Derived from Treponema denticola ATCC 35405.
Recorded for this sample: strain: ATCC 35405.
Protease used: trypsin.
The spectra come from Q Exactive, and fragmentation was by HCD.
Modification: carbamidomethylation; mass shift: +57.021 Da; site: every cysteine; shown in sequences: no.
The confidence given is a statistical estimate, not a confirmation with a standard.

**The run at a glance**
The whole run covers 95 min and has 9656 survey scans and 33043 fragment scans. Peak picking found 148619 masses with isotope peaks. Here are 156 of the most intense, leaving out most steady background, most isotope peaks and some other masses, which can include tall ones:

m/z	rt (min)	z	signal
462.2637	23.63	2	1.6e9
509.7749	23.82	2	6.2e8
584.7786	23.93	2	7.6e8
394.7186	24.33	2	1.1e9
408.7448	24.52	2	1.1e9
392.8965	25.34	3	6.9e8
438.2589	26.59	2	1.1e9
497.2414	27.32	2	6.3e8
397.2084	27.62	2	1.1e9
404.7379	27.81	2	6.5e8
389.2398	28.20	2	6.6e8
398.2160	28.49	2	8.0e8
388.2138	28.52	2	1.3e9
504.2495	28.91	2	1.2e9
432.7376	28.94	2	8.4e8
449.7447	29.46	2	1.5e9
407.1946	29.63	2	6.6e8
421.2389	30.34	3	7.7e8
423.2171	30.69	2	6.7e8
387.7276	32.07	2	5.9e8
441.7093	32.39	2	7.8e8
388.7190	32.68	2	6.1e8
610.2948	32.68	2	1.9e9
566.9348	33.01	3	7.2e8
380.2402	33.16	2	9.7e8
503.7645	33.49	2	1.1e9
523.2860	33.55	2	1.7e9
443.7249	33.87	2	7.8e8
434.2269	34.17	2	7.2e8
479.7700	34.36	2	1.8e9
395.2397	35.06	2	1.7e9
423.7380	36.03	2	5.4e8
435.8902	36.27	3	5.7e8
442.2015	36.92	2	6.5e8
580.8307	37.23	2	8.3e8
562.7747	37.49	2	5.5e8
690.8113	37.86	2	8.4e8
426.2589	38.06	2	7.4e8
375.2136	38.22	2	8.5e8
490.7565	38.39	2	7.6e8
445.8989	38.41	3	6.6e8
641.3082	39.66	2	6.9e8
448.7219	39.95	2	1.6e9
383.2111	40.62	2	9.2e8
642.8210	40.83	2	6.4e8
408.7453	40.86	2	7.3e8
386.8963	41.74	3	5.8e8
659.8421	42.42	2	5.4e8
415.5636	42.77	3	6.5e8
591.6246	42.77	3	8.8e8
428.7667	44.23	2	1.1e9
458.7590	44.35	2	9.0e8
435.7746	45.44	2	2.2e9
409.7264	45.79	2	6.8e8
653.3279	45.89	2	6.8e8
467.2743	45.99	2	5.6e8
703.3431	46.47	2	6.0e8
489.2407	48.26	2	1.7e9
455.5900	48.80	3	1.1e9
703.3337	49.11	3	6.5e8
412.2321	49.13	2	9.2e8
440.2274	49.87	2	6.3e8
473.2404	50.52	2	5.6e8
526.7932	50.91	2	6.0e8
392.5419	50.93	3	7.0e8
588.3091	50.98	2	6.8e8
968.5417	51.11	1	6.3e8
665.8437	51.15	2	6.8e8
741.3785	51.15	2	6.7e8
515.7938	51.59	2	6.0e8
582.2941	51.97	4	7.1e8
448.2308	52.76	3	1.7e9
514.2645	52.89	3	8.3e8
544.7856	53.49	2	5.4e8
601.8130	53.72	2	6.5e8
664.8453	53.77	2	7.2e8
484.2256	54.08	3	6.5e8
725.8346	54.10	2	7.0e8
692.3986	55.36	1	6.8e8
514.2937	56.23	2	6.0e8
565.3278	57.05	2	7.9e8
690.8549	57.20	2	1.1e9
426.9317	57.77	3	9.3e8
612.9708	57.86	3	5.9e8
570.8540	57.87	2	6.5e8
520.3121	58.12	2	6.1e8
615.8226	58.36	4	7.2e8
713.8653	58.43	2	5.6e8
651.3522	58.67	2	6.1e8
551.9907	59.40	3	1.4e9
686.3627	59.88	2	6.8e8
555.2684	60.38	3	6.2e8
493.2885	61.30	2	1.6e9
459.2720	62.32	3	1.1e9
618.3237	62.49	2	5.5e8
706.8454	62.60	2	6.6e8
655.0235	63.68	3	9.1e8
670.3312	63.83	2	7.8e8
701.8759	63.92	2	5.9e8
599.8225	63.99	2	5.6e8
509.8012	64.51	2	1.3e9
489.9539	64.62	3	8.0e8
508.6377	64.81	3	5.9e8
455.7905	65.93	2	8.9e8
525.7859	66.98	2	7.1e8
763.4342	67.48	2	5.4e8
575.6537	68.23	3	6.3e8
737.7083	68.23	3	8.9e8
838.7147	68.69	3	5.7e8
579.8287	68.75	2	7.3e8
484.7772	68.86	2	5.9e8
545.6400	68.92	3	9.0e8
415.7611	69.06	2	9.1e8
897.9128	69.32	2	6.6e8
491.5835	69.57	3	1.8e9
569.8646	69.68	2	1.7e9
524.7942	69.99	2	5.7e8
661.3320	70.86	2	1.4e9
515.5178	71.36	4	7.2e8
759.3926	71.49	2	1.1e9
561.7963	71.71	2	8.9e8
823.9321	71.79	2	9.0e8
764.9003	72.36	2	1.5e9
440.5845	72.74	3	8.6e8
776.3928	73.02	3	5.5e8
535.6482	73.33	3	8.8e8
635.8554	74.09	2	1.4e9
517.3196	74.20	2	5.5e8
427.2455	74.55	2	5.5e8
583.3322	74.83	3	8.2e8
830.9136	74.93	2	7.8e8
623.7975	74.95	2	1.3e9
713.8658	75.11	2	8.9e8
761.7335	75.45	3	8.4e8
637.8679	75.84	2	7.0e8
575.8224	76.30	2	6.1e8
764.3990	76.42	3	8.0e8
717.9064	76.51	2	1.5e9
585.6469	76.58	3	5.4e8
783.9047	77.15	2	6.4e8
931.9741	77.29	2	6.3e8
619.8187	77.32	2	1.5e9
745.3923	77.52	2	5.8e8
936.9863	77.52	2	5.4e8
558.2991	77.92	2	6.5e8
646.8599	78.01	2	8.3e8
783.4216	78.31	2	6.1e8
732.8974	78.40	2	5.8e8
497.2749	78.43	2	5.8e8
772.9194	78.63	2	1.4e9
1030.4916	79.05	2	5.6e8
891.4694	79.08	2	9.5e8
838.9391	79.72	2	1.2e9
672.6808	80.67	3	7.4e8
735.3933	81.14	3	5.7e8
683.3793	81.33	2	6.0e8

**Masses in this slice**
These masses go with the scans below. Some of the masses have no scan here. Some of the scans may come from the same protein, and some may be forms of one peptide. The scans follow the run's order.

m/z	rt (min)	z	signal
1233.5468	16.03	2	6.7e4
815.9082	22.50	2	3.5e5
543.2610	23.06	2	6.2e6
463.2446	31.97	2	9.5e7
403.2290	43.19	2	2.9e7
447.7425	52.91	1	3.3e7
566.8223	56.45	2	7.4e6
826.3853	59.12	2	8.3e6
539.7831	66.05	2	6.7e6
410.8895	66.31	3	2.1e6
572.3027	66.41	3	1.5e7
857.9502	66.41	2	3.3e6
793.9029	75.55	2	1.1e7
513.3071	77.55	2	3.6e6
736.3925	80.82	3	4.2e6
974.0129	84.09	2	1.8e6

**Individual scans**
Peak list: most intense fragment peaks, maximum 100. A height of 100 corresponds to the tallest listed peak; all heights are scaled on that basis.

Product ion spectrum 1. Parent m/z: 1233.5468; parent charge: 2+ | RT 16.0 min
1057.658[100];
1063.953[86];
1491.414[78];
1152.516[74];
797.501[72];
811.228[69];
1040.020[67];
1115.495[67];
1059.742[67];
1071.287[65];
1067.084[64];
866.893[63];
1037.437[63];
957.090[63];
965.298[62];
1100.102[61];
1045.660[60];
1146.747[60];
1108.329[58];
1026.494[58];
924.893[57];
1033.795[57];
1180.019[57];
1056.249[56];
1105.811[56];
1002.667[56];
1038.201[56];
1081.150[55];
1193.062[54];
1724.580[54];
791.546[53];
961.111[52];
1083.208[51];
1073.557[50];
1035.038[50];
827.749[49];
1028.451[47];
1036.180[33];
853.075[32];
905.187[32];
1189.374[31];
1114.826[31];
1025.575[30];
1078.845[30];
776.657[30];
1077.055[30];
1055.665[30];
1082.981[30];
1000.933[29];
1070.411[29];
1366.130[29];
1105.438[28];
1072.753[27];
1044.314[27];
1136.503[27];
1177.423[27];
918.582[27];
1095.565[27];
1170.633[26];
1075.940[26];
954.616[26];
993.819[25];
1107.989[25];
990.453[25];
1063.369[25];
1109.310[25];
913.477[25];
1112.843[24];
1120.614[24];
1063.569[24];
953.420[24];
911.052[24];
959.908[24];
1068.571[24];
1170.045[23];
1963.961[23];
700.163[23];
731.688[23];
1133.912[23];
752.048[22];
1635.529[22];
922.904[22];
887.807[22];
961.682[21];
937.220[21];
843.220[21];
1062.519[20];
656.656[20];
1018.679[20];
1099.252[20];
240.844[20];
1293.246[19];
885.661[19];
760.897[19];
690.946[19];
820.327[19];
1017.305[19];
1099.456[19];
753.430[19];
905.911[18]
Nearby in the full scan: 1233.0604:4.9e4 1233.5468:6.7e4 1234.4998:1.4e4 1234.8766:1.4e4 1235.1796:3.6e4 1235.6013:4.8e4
Assigned peaks: -
Candidate: no peptide assigned

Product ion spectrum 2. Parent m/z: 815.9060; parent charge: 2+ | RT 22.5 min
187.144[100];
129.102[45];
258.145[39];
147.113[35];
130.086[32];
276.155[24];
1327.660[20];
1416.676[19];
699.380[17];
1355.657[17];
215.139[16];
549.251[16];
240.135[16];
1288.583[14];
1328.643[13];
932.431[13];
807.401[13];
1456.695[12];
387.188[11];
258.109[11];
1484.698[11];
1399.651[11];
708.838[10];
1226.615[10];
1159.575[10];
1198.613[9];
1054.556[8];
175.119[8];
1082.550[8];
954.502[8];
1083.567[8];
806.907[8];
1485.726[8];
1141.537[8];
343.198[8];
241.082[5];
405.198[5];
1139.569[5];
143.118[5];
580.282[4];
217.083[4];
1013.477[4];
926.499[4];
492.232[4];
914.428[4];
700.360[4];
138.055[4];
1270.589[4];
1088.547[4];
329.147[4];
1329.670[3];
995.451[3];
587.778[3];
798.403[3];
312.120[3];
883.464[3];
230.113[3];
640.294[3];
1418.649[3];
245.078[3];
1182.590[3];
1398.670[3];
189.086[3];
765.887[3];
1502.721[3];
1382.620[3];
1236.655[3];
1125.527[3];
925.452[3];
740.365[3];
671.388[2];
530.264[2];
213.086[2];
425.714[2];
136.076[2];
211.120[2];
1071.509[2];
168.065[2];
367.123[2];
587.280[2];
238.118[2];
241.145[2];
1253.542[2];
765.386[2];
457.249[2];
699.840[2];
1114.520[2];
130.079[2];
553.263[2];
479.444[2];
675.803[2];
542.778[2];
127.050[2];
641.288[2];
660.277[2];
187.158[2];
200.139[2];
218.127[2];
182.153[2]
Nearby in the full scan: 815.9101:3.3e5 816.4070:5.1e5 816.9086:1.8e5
Assigned peaks: 147.11 y1 +K, 276.16 y2 +E, 405.20 y3 +E, 492.23 y4 +S, 549.25 y5 +G, 932.43 y9, 1088.55 y10 +R, 1159.58 y11 +A, 580.28 y11++, 1416.68 y13 +QE, 708.84 y13++, 765.39 y14++ +I, 215.14 b2 +TI, 343.20 b3 +Q, 699.38 b6 +EAR, 883.46 b8 +PS, 954.50 b9 +A, 1082.55 b10 +Q, 1139.57 b11 +G, 1226.62 b12 +S, 1355.66 b13 +E, 1484.70 b14 +E, 129.10 y1-H2O, 130.09 y1-NH3, 258.15 y2-H2O, 387.19 y3-H2O, 660.28 y6-NH3, 914.43 y9-H2O, 1071.51 y10-NH3, 1270.59 y12-H2O, 1398.67 y13-H2O, 1399.65 y13-NH3, 699.84 y13-H2O++, 187.14 a2, 671.39 a6, 1198.61 a12, 1327.66 a13, 1456.70 a14, 806.91 prec-H2O++, 807.40 prec-NH3++, 189.09 internal SE-CO, 217.08 internal SE, 230.11 internal QE-CO, 258.11 internal QE, 329.15 internal QEA, 765.89 y14++ isotope
Candidate: TIQEARPSAQGSEEK
Conf.: 0.99
Protein: DNA mismatch repair protein MutS (mutS, P61672)

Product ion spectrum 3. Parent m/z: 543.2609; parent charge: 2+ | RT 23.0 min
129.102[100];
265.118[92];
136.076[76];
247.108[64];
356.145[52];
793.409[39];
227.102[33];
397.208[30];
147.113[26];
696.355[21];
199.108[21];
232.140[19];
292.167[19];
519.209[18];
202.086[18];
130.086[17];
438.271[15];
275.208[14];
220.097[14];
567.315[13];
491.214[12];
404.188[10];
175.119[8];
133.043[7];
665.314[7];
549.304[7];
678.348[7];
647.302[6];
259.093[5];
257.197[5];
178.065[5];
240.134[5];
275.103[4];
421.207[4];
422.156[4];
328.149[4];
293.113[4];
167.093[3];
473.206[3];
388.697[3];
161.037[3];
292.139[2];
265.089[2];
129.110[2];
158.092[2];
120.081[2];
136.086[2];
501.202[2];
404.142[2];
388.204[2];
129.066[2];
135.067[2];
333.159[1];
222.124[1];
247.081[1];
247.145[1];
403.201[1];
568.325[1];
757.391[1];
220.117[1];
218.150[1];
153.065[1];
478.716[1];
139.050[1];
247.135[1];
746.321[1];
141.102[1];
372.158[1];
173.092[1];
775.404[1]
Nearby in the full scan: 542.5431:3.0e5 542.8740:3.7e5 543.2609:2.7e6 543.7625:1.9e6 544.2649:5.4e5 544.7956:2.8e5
Assigned peaks: 147.11 y1 +K, 275.21 y2 +K, 438.27 y3 +Y, 567.32 y4 +E, 696.36 y5 +E, 793.41 y6 +P, 397.21 y6++, 293.11 b2 +EY, 519.21 b4 +PE, 129.10 y1-H2O, 130.09 y1-NH3, 257.20 y2-H2O, 549.30 y4-H2O, 678.35 y5-H2O, 775.40 y6-H2O, 388.20 y6-H2O++, 388.70 y6-NH3++, 275.10 b2-H2O, 372.16 b3-H2O, 501.20 b4-H2O, 265.12 a2, 491.21 a4, 199.11 internal PE-CO, 227.10 internal PE, 259.09 internal EE, 292.17 internal YK, 356.15 internal PEE, 403.20 internal EYK-H2O, 404.14 internal EEY-H2O, 421.21 internal EYK, 422.16 internal EEY, 647.30 internal PEEYK, 136.08 imm(Y)
Candidate: EYPEEYKK
Conf.: 0.99
Protein: HD domain-containing protein (TDE_1299, Q73N57)

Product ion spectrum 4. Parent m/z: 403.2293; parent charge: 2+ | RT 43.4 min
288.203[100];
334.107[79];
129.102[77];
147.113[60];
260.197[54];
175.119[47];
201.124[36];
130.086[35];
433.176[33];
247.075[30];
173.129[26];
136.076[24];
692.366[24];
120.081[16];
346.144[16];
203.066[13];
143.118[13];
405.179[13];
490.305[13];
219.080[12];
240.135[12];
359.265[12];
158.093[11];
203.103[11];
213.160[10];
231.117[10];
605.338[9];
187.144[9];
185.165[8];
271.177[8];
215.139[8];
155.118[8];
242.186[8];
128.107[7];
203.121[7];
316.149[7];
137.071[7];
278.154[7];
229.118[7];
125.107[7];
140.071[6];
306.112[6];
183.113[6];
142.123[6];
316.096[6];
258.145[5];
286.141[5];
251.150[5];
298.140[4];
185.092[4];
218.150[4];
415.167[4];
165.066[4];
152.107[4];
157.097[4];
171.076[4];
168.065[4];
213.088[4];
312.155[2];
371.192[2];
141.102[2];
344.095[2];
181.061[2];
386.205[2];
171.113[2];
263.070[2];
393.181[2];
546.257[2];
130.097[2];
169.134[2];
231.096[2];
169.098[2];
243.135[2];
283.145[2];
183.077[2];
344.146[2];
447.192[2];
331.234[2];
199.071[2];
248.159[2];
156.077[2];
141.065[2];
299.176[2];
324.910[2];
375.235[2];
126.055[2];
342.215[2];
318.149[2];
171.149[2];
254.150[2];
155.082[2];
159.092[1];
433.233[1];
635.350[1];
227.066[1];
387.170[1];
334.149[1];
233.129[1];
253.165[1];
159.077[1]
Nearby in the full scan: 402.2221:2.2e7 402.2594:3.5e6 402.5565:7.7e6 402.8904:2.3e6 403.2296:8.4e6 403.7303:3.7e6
Assigned peaks: 147.11 y1 +K, 260.20 y2 +I, 359.27 y3 +V, 490.31 y4 +M, 605.34 y5 +D, 692.37 y6 +S, 201.12 b2 +LS, 316.15 b3 +D, 447.19 b4 +M, 546.26 b5 +V, 129.10 y1-H2O, 130.09 y1-NH3, 242.19 y2-H2O, 183.11 b2-H2O, 298.14 b3-H2O, 173.13 a2, 316.10 internal SDM-H2O, 334.11 internal SDM, 346.14 internal DMV, 433.18 internal SDMV
Candidate: LSDMVIK
Conf.: 0.99
Protein: Permease, GntP family (TDE_0207, Q73R84)

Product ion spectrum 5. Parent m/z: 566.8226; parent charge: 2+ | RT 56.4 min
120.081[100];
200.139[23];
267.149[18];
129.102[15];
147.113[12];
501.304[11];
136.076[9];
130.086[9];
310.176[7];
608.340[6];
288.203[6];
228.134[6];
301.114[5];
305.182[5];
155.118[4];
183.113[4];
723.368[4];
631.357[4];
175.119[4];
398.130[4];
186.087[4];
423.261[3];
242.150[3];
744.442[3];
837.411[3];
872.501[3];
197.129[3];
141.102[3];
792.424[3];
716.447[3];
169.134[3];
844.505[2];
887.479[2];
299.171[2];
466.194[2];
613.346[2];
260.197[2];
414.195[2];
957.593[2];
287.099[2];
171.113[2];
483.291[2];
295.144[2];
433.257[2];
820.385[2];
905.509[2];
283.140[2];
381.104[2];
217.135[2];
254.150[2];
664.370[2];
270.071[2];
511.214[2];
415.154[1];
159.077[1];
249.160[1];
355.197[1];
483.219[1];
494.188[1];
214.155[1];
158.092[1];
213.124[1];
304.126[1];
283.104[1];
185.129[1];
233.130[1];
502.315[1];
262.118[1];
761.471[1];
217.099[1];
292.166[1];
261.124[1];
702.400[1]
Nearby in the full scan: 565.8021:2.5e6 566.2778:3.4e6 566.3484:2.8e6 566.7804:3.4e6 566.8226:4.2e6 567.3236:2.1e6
Assigned peaks: 147.11 y1 +K, 305.18 y3 +GT, 501.30 y5 +PV, 664.37 y6 +Y, 792.42 y8 +GA, 905.51 y9 +L, 228.13 b2 +NI, 129.10 y1-H2O, 130.09 y1-NH3, 483.29 y5-H2O, 242.15 y5-H2O++, 200.14 a2, 254.15 internal PVG, 355.20 internal PVGT, 136.08 imm(Y)
Candidate: NILGAYPVGTK
Conf.: 0.99
Protein: HD domain-containing protein (TDE_1299, Q73N57)

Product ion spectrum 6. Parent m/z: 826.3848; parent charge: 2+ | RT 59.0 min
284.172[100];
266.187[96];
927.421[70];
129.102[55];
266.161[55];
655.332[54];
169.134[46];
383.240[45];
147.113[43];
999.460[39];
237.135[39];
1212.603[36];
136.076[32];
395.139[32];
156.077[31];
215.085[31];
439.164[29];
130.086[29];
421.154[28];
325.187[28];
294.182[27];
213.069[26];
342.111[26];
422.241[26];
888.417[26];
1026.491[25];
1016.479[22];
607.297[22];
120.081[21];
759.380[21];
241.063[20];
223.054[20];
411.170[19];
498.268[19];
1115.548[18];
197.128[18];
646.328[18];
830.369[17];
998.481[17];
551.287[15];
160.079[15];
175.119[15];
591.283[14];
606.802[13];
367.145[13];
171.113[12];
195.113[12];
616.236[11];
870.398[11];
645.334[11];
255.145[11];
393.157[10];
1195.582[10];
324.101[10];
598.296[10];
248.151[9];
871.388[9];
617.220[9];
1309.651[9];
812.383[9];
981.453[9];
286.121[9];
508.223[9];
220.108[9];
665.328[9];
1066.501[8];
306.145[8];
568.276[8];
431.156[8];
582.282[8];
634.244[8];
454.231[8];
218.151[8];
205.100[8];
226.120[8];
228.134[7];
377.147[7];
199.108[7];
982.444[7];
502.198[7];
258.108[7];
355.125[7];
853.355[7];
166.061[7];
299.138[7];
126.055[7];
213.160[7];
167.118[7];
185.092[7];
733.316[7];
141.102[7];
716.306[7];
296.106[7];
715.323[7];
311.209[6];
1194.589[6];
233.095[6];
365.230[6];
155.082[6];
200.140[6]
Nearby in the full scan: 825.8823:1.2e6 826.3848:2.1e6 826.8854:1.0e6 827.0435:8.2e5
Assigned peaks: -
Candidate: no confident match

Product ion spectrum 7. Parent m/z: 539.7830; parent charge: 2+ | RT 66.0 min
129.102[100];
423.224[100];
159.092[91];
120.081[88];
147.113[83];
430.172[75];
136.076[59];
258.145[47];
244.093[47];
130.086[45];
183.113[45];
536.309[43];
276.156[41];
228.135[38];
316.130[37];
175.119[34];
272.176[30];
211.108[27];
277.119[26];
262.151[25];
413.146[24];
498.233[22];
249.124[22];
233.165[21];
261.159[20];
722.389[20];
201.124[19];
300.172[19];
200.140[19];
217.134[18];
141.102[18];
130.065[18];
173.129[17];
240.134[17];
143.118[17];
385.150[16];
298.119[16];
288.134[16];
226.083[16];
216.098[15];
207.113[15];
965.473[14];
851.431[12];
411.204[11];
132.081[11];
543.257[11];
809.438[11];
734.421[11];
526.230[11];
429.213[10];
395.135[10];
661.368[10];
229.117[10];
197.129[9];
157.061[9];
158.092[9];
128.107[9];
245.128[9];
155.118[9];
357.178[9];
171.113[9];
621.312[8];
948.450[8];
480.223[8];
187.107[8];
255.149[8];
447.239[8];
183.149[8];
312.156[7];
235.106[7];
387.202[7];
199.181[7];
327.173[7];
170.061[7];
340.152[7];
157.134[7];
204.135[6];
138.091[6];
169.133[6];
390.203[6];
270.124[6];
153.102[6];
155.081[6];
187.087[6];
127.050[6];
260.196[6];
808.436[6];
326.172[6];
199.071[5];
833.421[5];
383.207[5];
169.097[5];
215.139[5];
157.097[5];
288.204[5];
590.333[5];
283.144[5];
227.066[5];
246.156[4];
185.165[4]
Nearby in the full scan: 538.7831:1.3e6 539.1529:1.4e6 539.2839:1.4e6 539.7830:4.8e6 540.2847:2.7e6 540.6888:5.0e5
Assigned peaks: 147.11 y1 +K, 276.16 y2 +E, 423.22 y3 +F, 536.31 y4 +I, 722.39 y5 +W, 851.43 y6 +E, 965.47 y7 +N, 228.14 b2 +IN, 357.18 b3 +E, 543.26 b4 +W, 129.10 y1-H2O, 130.09 y1-NH3, 258.15 y2-H2O, 833.42 y6-H2O, 948.45 y7-NH3, 211.11 b2-NH3, 340.15 b3-NH3, 526.23 b4-NH3, 200.14 a2, 390.20 internal IFE, 411.20 internal EWI-H2O, 429.21 internal EWI, 430.17 internal NEW, 447.24 internal WIF, 120.08 imm(F), 159.09 imm(W)
Candidate: INEWIFEK
Conf.: 0.99
Protein: HD domain-containing protein (TDE_1299, Q73N57)

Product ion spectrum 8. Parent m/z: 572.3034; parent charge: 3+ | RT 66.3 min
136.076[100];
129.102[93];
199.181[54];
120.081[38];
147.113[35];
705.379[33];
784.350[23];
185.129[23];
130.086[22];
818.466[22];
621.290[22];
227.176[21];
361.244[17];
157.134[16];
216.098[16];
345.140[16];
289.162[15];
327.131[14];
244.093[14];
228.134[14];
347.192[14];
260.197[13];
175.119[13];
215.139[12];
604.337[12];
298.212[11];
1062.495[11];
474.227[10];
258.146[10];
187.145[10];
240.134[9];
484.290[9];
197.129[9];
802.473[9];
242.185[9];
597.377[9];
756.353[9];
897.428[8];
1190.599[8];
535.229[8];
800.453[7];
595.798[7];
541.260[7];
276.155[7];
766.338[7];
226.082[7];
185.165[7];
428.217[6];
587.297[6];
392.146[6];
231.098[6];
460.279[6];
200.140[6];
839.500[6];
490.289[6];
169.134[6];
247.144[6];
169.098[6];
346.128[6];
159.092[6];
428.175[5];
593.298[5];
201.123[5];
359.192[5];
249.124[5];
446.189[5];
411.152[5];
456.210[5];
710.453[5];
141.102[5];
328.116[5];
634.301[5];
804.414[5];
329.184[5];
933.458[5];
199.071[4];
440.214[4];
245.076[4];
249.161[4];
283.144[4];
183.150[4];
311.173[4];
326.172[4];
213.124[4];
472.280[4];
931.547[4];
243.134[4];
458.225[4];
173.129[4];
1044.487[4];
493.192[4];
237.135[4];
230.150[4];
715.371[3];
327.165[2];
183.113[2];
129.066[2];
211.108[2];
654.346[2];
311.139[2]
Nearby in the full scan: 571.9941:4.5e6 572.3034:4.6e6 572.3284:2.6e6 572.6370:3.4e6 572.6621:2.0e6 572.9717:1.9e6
Assigned peaks: 147.11 y1 +K, 260.20 y2 +L, 361.24 y3 +T, 490.29 y4 +E, 604.34 y5 +N, 705.38 y6 +T, 818.47 y7 +L, 931.55 y8 +I, 230.15 b2 +KT, 359.19 b3 +E, 474.23 b4 +D, 621.29 b5 +F, 784.35 b6 +Y, 897.43 b7 +I, 129.10 y1-H2O, 130.09 y1-NH3, 242.19 y2-H2O, 472.28 y4-H2O, 237.14 y4-NH3++, 587.30 y5-NH3, 800.45 y7-H2O, 213.12 b2-NH3, 456.21 b4-H2O, 766.34 b6-H2O, 440.21 b7-H2O++, 593.30 a5, 756.35 a6, 311.17 internal LTN-H2O, 327.13 internal TNE-H2O, 328.12 internal TED-H2O, 329.18 internal LTN, 345.14 internal TNE, 346.13 internal TED, 392.15 internal EDF, 446.19 internal TNET, 458.23 internal LTNE, 493.19 internal TEDF, 120.08 imm(F), 136.08 imm(Y)
Candidate: KTEDFYILTNETLK
Conf.: 0.99
Protein: Permease, GntP family (TDE_0207, Q73R84)
Apparently also in the isolation window: ILALIKEETNEIAEK, 3+, precursor 571.99. Ions: 227.18 b2, 276.16 y2, 298.21 b3, 347.19 y3, 460.28 y4, 804.41 y7, 933.46 y8, 1062.50 y9, 1190.60 y10

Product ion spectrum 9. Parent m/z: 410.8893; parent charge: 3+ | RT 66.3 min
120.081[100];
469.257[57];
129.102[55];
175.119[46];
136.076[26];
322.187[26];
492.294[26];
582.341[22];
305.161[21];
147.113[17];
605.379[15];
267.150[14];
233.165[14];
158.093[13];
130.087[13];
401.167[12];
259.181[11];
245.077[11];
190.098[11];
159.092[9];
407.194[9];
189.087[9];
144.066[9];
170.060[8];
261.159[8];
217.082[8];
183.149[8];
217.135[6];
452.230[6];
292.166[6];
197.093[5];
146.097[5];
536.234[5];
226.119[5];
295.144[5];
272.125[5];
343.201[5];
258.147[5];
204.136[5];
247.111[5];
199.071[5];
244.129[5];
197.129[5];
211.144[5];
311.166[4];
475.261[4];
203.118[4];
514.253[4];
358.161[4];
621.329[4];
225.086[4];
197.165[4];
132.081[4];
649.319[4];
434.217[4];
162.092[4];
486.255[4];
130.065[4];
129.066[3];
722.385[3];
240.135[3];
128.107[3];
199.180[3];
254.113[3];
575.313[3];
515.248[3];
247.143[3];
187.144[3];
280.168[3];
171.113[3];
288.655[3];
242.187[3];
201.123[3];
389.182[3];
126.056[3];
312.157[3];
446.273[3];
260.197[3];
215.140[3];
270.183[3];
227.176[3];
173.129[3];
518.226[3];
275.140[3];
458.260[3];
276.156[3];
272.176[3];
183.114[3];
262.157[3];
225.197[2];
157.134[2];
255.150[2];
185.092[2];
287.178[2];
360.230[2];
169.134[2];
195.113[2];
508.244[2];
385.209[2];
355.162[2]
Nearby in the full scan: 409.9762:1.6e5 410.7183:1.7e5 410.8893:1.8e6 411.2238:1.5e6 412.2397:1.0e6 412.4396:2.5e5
Assigned peaks: 175.12 y1 +R, 322.19 y2 +F, 469.26 y3 +F, 582.34 y4 +L, 292.17 b2 +YK, 407.19 b3 +D, 536.23 b4 +E, 649.32 b5 +I, 158.09 y1-NH3, 305.16 y2-NH3, 452.23 y3-NH3, 275.14 b2-NH3, 389.18 b3-H2O, 518.23 b4-H2O, 508.24 a4, 621.33 a5, 199.18 internal IL-CO, 217.08 internal DE-CO, 227.18 internal IL, 233.17 internal LF-CO, 244.13 internal KD, 245.08 internal DE, 261.16 internal LF, 267.15 internal FF-CO, 295.14 internal FF, 358.16 internal DEI, 486.26 internal KDEI, 120.08 imm(F), 136.08 imm(Y)
Candidate: YKDEILFFR
Conf.: 0.99
Protein: DNA mismatch repair protein MutS (mutS, P61672)

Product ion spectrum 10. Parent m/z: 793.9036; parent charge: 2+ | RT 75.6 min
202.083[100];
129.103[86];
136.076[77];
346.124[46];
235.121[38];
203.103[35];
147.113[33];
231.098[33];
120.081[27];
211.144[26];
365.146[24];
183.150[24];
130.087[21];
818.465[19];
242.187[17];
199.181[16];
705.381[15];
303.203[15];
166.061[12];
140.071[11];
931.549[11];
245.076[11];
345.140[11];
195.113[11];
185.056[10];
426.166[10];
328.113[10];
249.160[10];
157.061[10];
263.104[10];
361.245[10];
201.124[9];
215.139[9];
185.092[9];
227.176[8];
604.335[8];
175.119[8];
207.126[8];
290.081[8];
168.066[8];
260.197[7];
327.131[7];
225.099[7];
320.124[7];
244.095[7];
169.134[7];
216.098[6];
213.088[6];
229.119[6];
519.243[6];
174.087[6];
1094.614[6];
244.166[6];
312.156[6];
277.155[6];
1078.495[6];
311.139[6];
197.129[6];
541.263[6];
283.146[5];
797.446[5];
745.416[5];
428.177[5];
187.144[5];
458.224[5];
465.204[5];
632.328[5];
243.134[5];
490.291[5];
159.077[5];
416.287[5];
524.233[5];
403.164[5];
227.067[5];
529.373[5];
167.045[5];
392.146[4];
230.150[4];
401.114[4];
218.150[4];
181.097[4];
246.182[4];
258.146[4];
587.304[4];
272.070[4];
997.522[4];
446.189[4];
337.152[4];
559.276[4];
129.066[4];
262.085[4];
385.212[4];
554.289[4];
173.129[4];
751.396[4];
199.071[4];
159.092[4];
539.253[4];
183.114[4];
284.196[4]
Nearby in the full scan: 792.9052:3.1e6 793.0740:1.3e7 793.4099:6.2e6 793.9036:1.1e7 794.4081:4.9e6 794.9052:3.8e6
Against scan 8, this peptide measures about 128.10 Da lighter. Recurring here: scan 8's y1, y2, y3, y4, y5, y6, y7 and y8. Moved by the same mass: that scan's b3 to 231.10 (b2 here), b4 to 346.12 (b3 here).
Assigned peaks: 147.11 y1 +K, 260.20 y2 +L, 361.25 y3 +T, 490.29 y4 +E, 604.34 y5 +N, 705.38 y6 +T, 818.47 y7 +L, 931.55 y8 +I, 1094.61 y9 +Y, 231.10 b2 +TE, 346.12 b3 +D, 129.10 y1-H2O, 130.09 y1-NH3, 242.19 y2-H2O, 587.30 y5-NH3, 213.09 b2-H2O, 328.11 b3-H2O, 203.10 a2, 327.13 internal TNE-H2O, 345.14 internal TNE, 392.15 internal EDF, 426.17 internal DFY, 446.19 internal TNET, 458.22 internal LTNE, 539.25 internal DFYI, 120.08 imm(F), 136.08 imm(Y)
Candidate: TEDFYILTNETLK
Conf.: 0.99
Protein: Permease, GntP family (TDE_0207, Q73R84)

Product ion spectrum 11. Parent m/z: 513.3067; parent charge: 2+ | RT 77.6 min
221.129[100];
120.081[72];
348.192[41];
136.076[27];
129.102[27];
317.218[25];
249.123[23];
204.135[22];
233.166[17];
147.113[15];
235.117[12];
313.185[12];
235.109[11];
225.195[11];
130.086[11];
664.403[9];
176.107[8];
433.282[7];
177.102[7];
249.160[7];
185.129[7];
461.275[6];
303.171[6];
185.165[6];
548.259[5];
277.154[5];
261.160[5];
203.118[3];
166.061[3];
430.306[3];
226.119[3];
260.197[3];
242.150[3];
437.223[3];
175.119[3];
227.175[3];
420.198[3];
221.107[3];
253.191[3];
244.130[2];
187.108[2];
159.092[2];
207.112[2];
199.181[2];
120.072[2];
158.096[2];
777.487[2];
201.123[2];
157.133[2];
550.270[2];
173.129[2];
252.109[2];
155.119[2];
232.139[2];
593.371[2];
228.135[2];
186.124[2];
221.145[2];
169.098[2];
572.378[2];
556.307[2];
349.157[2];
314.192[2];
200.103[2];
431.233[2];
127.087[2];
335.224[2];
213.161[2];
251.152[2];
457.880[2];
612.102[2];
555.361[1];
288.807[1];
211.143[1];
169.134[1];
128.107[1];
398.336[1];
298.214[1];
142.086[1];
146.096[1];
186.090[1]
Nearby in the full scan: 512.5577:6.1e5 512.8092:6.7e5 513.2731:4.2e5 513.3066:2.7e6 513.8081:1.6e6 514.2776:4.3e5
Assigned peaks: 147.11 y1 +K, 204.14 y2 +G, 317.22 y3 +I, 430.31 y4 +I, 593.37 y5 +Y, 664.40 y6 +A, 777.49 y7 +L, 249.12 b2 +TF, 129.10 y1-H2O, 130.09 y1-NH3, 186.12 y2-H2O, 187.11 y2-NH3, 221.13 a2, 157.13 internal LA-CO, 185.13 internal LA, 199.18 internal II-CO, 207.11 internal AY-CO, 227.18 internal II, 233.17 internal FL-CO, 235.11 internal AY, 249.16 internal YI-CO, 261.16 internal FL, 277.15 internal YI, 348.19 internal LAY, 461.28 internal LAYI, 120.08 imm(F), 136.08 imm(Y)
Candidate: TFLAYIIGK
Conf.: 0.99
Protein: HD domain-containing protein (TDE_1299, Q73N57)

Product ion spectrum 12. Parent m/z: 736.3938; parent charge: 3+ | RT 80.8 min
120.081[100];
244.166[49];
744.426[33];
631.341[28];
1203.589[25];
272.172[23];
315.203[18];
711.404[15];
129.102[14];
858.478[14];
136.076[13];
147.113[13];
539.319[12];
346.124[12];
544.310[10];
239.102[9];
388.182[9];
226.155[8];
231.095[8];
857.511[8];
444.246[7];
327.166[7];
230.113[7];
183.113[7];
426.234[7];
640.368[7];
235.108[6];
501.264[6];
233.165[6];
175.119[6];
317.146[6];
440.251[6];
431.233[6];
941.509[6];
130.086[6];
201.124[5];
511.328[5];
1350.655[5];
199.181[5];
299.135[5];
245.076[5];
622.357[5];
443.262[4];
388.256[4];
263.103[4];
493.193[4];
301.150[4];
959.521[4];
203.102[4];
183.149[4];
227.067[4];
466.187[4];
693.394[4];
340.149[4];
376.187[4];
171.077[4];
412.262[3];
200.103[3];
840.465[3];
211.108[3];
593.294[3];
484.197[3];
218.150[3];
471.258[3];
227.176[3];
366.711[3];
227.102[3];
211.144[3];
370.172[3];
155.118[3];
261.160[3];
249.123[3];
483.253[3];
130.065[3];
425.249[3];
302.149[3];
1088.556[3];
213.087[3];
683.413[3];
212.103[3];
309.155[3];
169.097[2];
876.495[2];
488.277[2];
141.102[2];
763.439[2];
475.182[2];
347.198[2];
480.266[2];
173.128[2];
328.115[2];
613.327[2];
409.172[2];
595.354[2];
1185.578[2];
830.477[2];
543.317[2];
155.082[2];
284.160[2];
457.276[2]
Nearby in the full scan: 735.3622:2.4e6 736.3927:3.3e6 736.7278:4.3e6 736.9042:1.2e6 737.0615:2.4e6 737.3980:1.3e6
Assigned peaks: -
Candidate: unknown

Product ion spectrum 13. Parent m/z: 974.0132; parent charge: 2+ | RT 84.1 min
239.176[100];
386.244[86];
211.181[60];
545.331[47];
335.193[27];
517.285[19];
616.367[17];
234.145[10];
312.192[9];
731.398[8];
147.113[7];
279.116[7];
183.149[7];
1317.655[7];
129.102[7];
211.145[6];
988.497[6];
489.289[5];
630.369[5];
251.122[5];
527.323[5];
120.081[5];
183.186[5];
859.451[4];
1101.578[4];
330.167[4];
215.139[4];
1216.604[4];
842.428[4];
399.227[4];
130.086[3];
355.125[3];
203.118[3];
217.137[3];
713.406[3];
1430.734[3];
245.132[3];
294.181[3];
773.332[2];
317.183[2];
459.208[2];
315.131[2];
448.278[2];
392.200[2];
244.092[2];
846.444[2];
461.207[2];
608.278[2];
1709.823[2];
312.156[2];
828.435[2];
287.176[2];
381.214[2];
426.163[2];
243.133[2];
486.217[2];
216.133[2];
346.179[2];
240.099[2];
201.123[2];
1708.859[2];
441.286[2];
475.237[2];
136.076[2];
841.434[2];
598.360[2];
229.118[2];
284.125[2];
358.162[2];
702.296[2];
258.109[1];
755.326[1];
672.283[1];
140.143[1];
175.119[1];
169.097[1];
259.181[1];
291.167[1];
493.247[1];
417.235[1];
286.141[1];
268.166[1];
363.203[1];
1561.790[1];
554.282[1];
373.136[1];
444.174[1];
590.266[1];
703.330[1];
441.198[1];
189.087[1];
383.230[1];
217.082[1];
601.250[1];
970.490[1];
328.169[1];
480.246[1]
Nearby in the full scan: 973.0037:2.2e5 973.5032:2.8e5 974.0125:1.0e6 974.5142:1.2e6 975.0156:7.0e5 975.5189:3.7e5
Assigned peaks: -
Candidate: unassigned

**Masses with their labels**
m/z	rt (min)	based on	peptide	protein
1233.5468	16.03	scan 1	unknown	-
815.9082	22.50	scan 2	TIQEARPSAQGSEEK	mutS
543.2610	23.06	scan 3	EYPEEYKK	HD domain-containing protein (Q73N57)
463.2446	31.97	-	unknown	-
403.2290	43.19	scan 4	LSDMVIK	Permease, GntP family (Q73R84)
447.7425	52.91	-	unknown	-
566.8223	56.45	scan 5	NILGAYPVGTK	HD domain-containing protein (Q73N57)
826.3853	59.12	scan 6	unknown	-
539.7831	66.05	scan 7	INEWIFEK	HD domain-containing protein (Q73N57)
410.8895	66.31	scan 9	YKDEILFFR	mutS
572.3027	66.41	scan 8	KTEDFYILTNETLK	Permease, GntP family (Q73R84)
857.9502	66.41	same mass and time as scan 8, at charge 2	KTEDFYILTNETLK	Permease, GntP family (Q73R84)
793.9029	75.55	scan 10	TEDFYILTNETLK	Permease, GntP family (Q73R84)
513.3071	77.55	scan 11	TFLAYIIGK	HD domain-containing protein (Q73N57)
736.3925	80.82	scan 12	unknown	-
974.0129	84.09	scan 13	unknown	-

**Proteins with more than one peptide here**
- Scans 2 and 9: 2 peptides of DNA mismatch repair protein MutS (mutS, P61672). These scans cover residues 19-27 and 827-841 of its 891 residues.
- Scans 3, 5, 7 and 11: 4 peptides of HD domain-containing protein (TDE_1299, Q73N57). These scans cover residues 39-47, 89-104 and 374-384 of its 398 residues.
- Scans 4, 8 and 10: 3 peptides of Permease, GntP family (TDE_0207, Q73R84). These scans cover residues 88-94 and 293-306 of its 451 residues.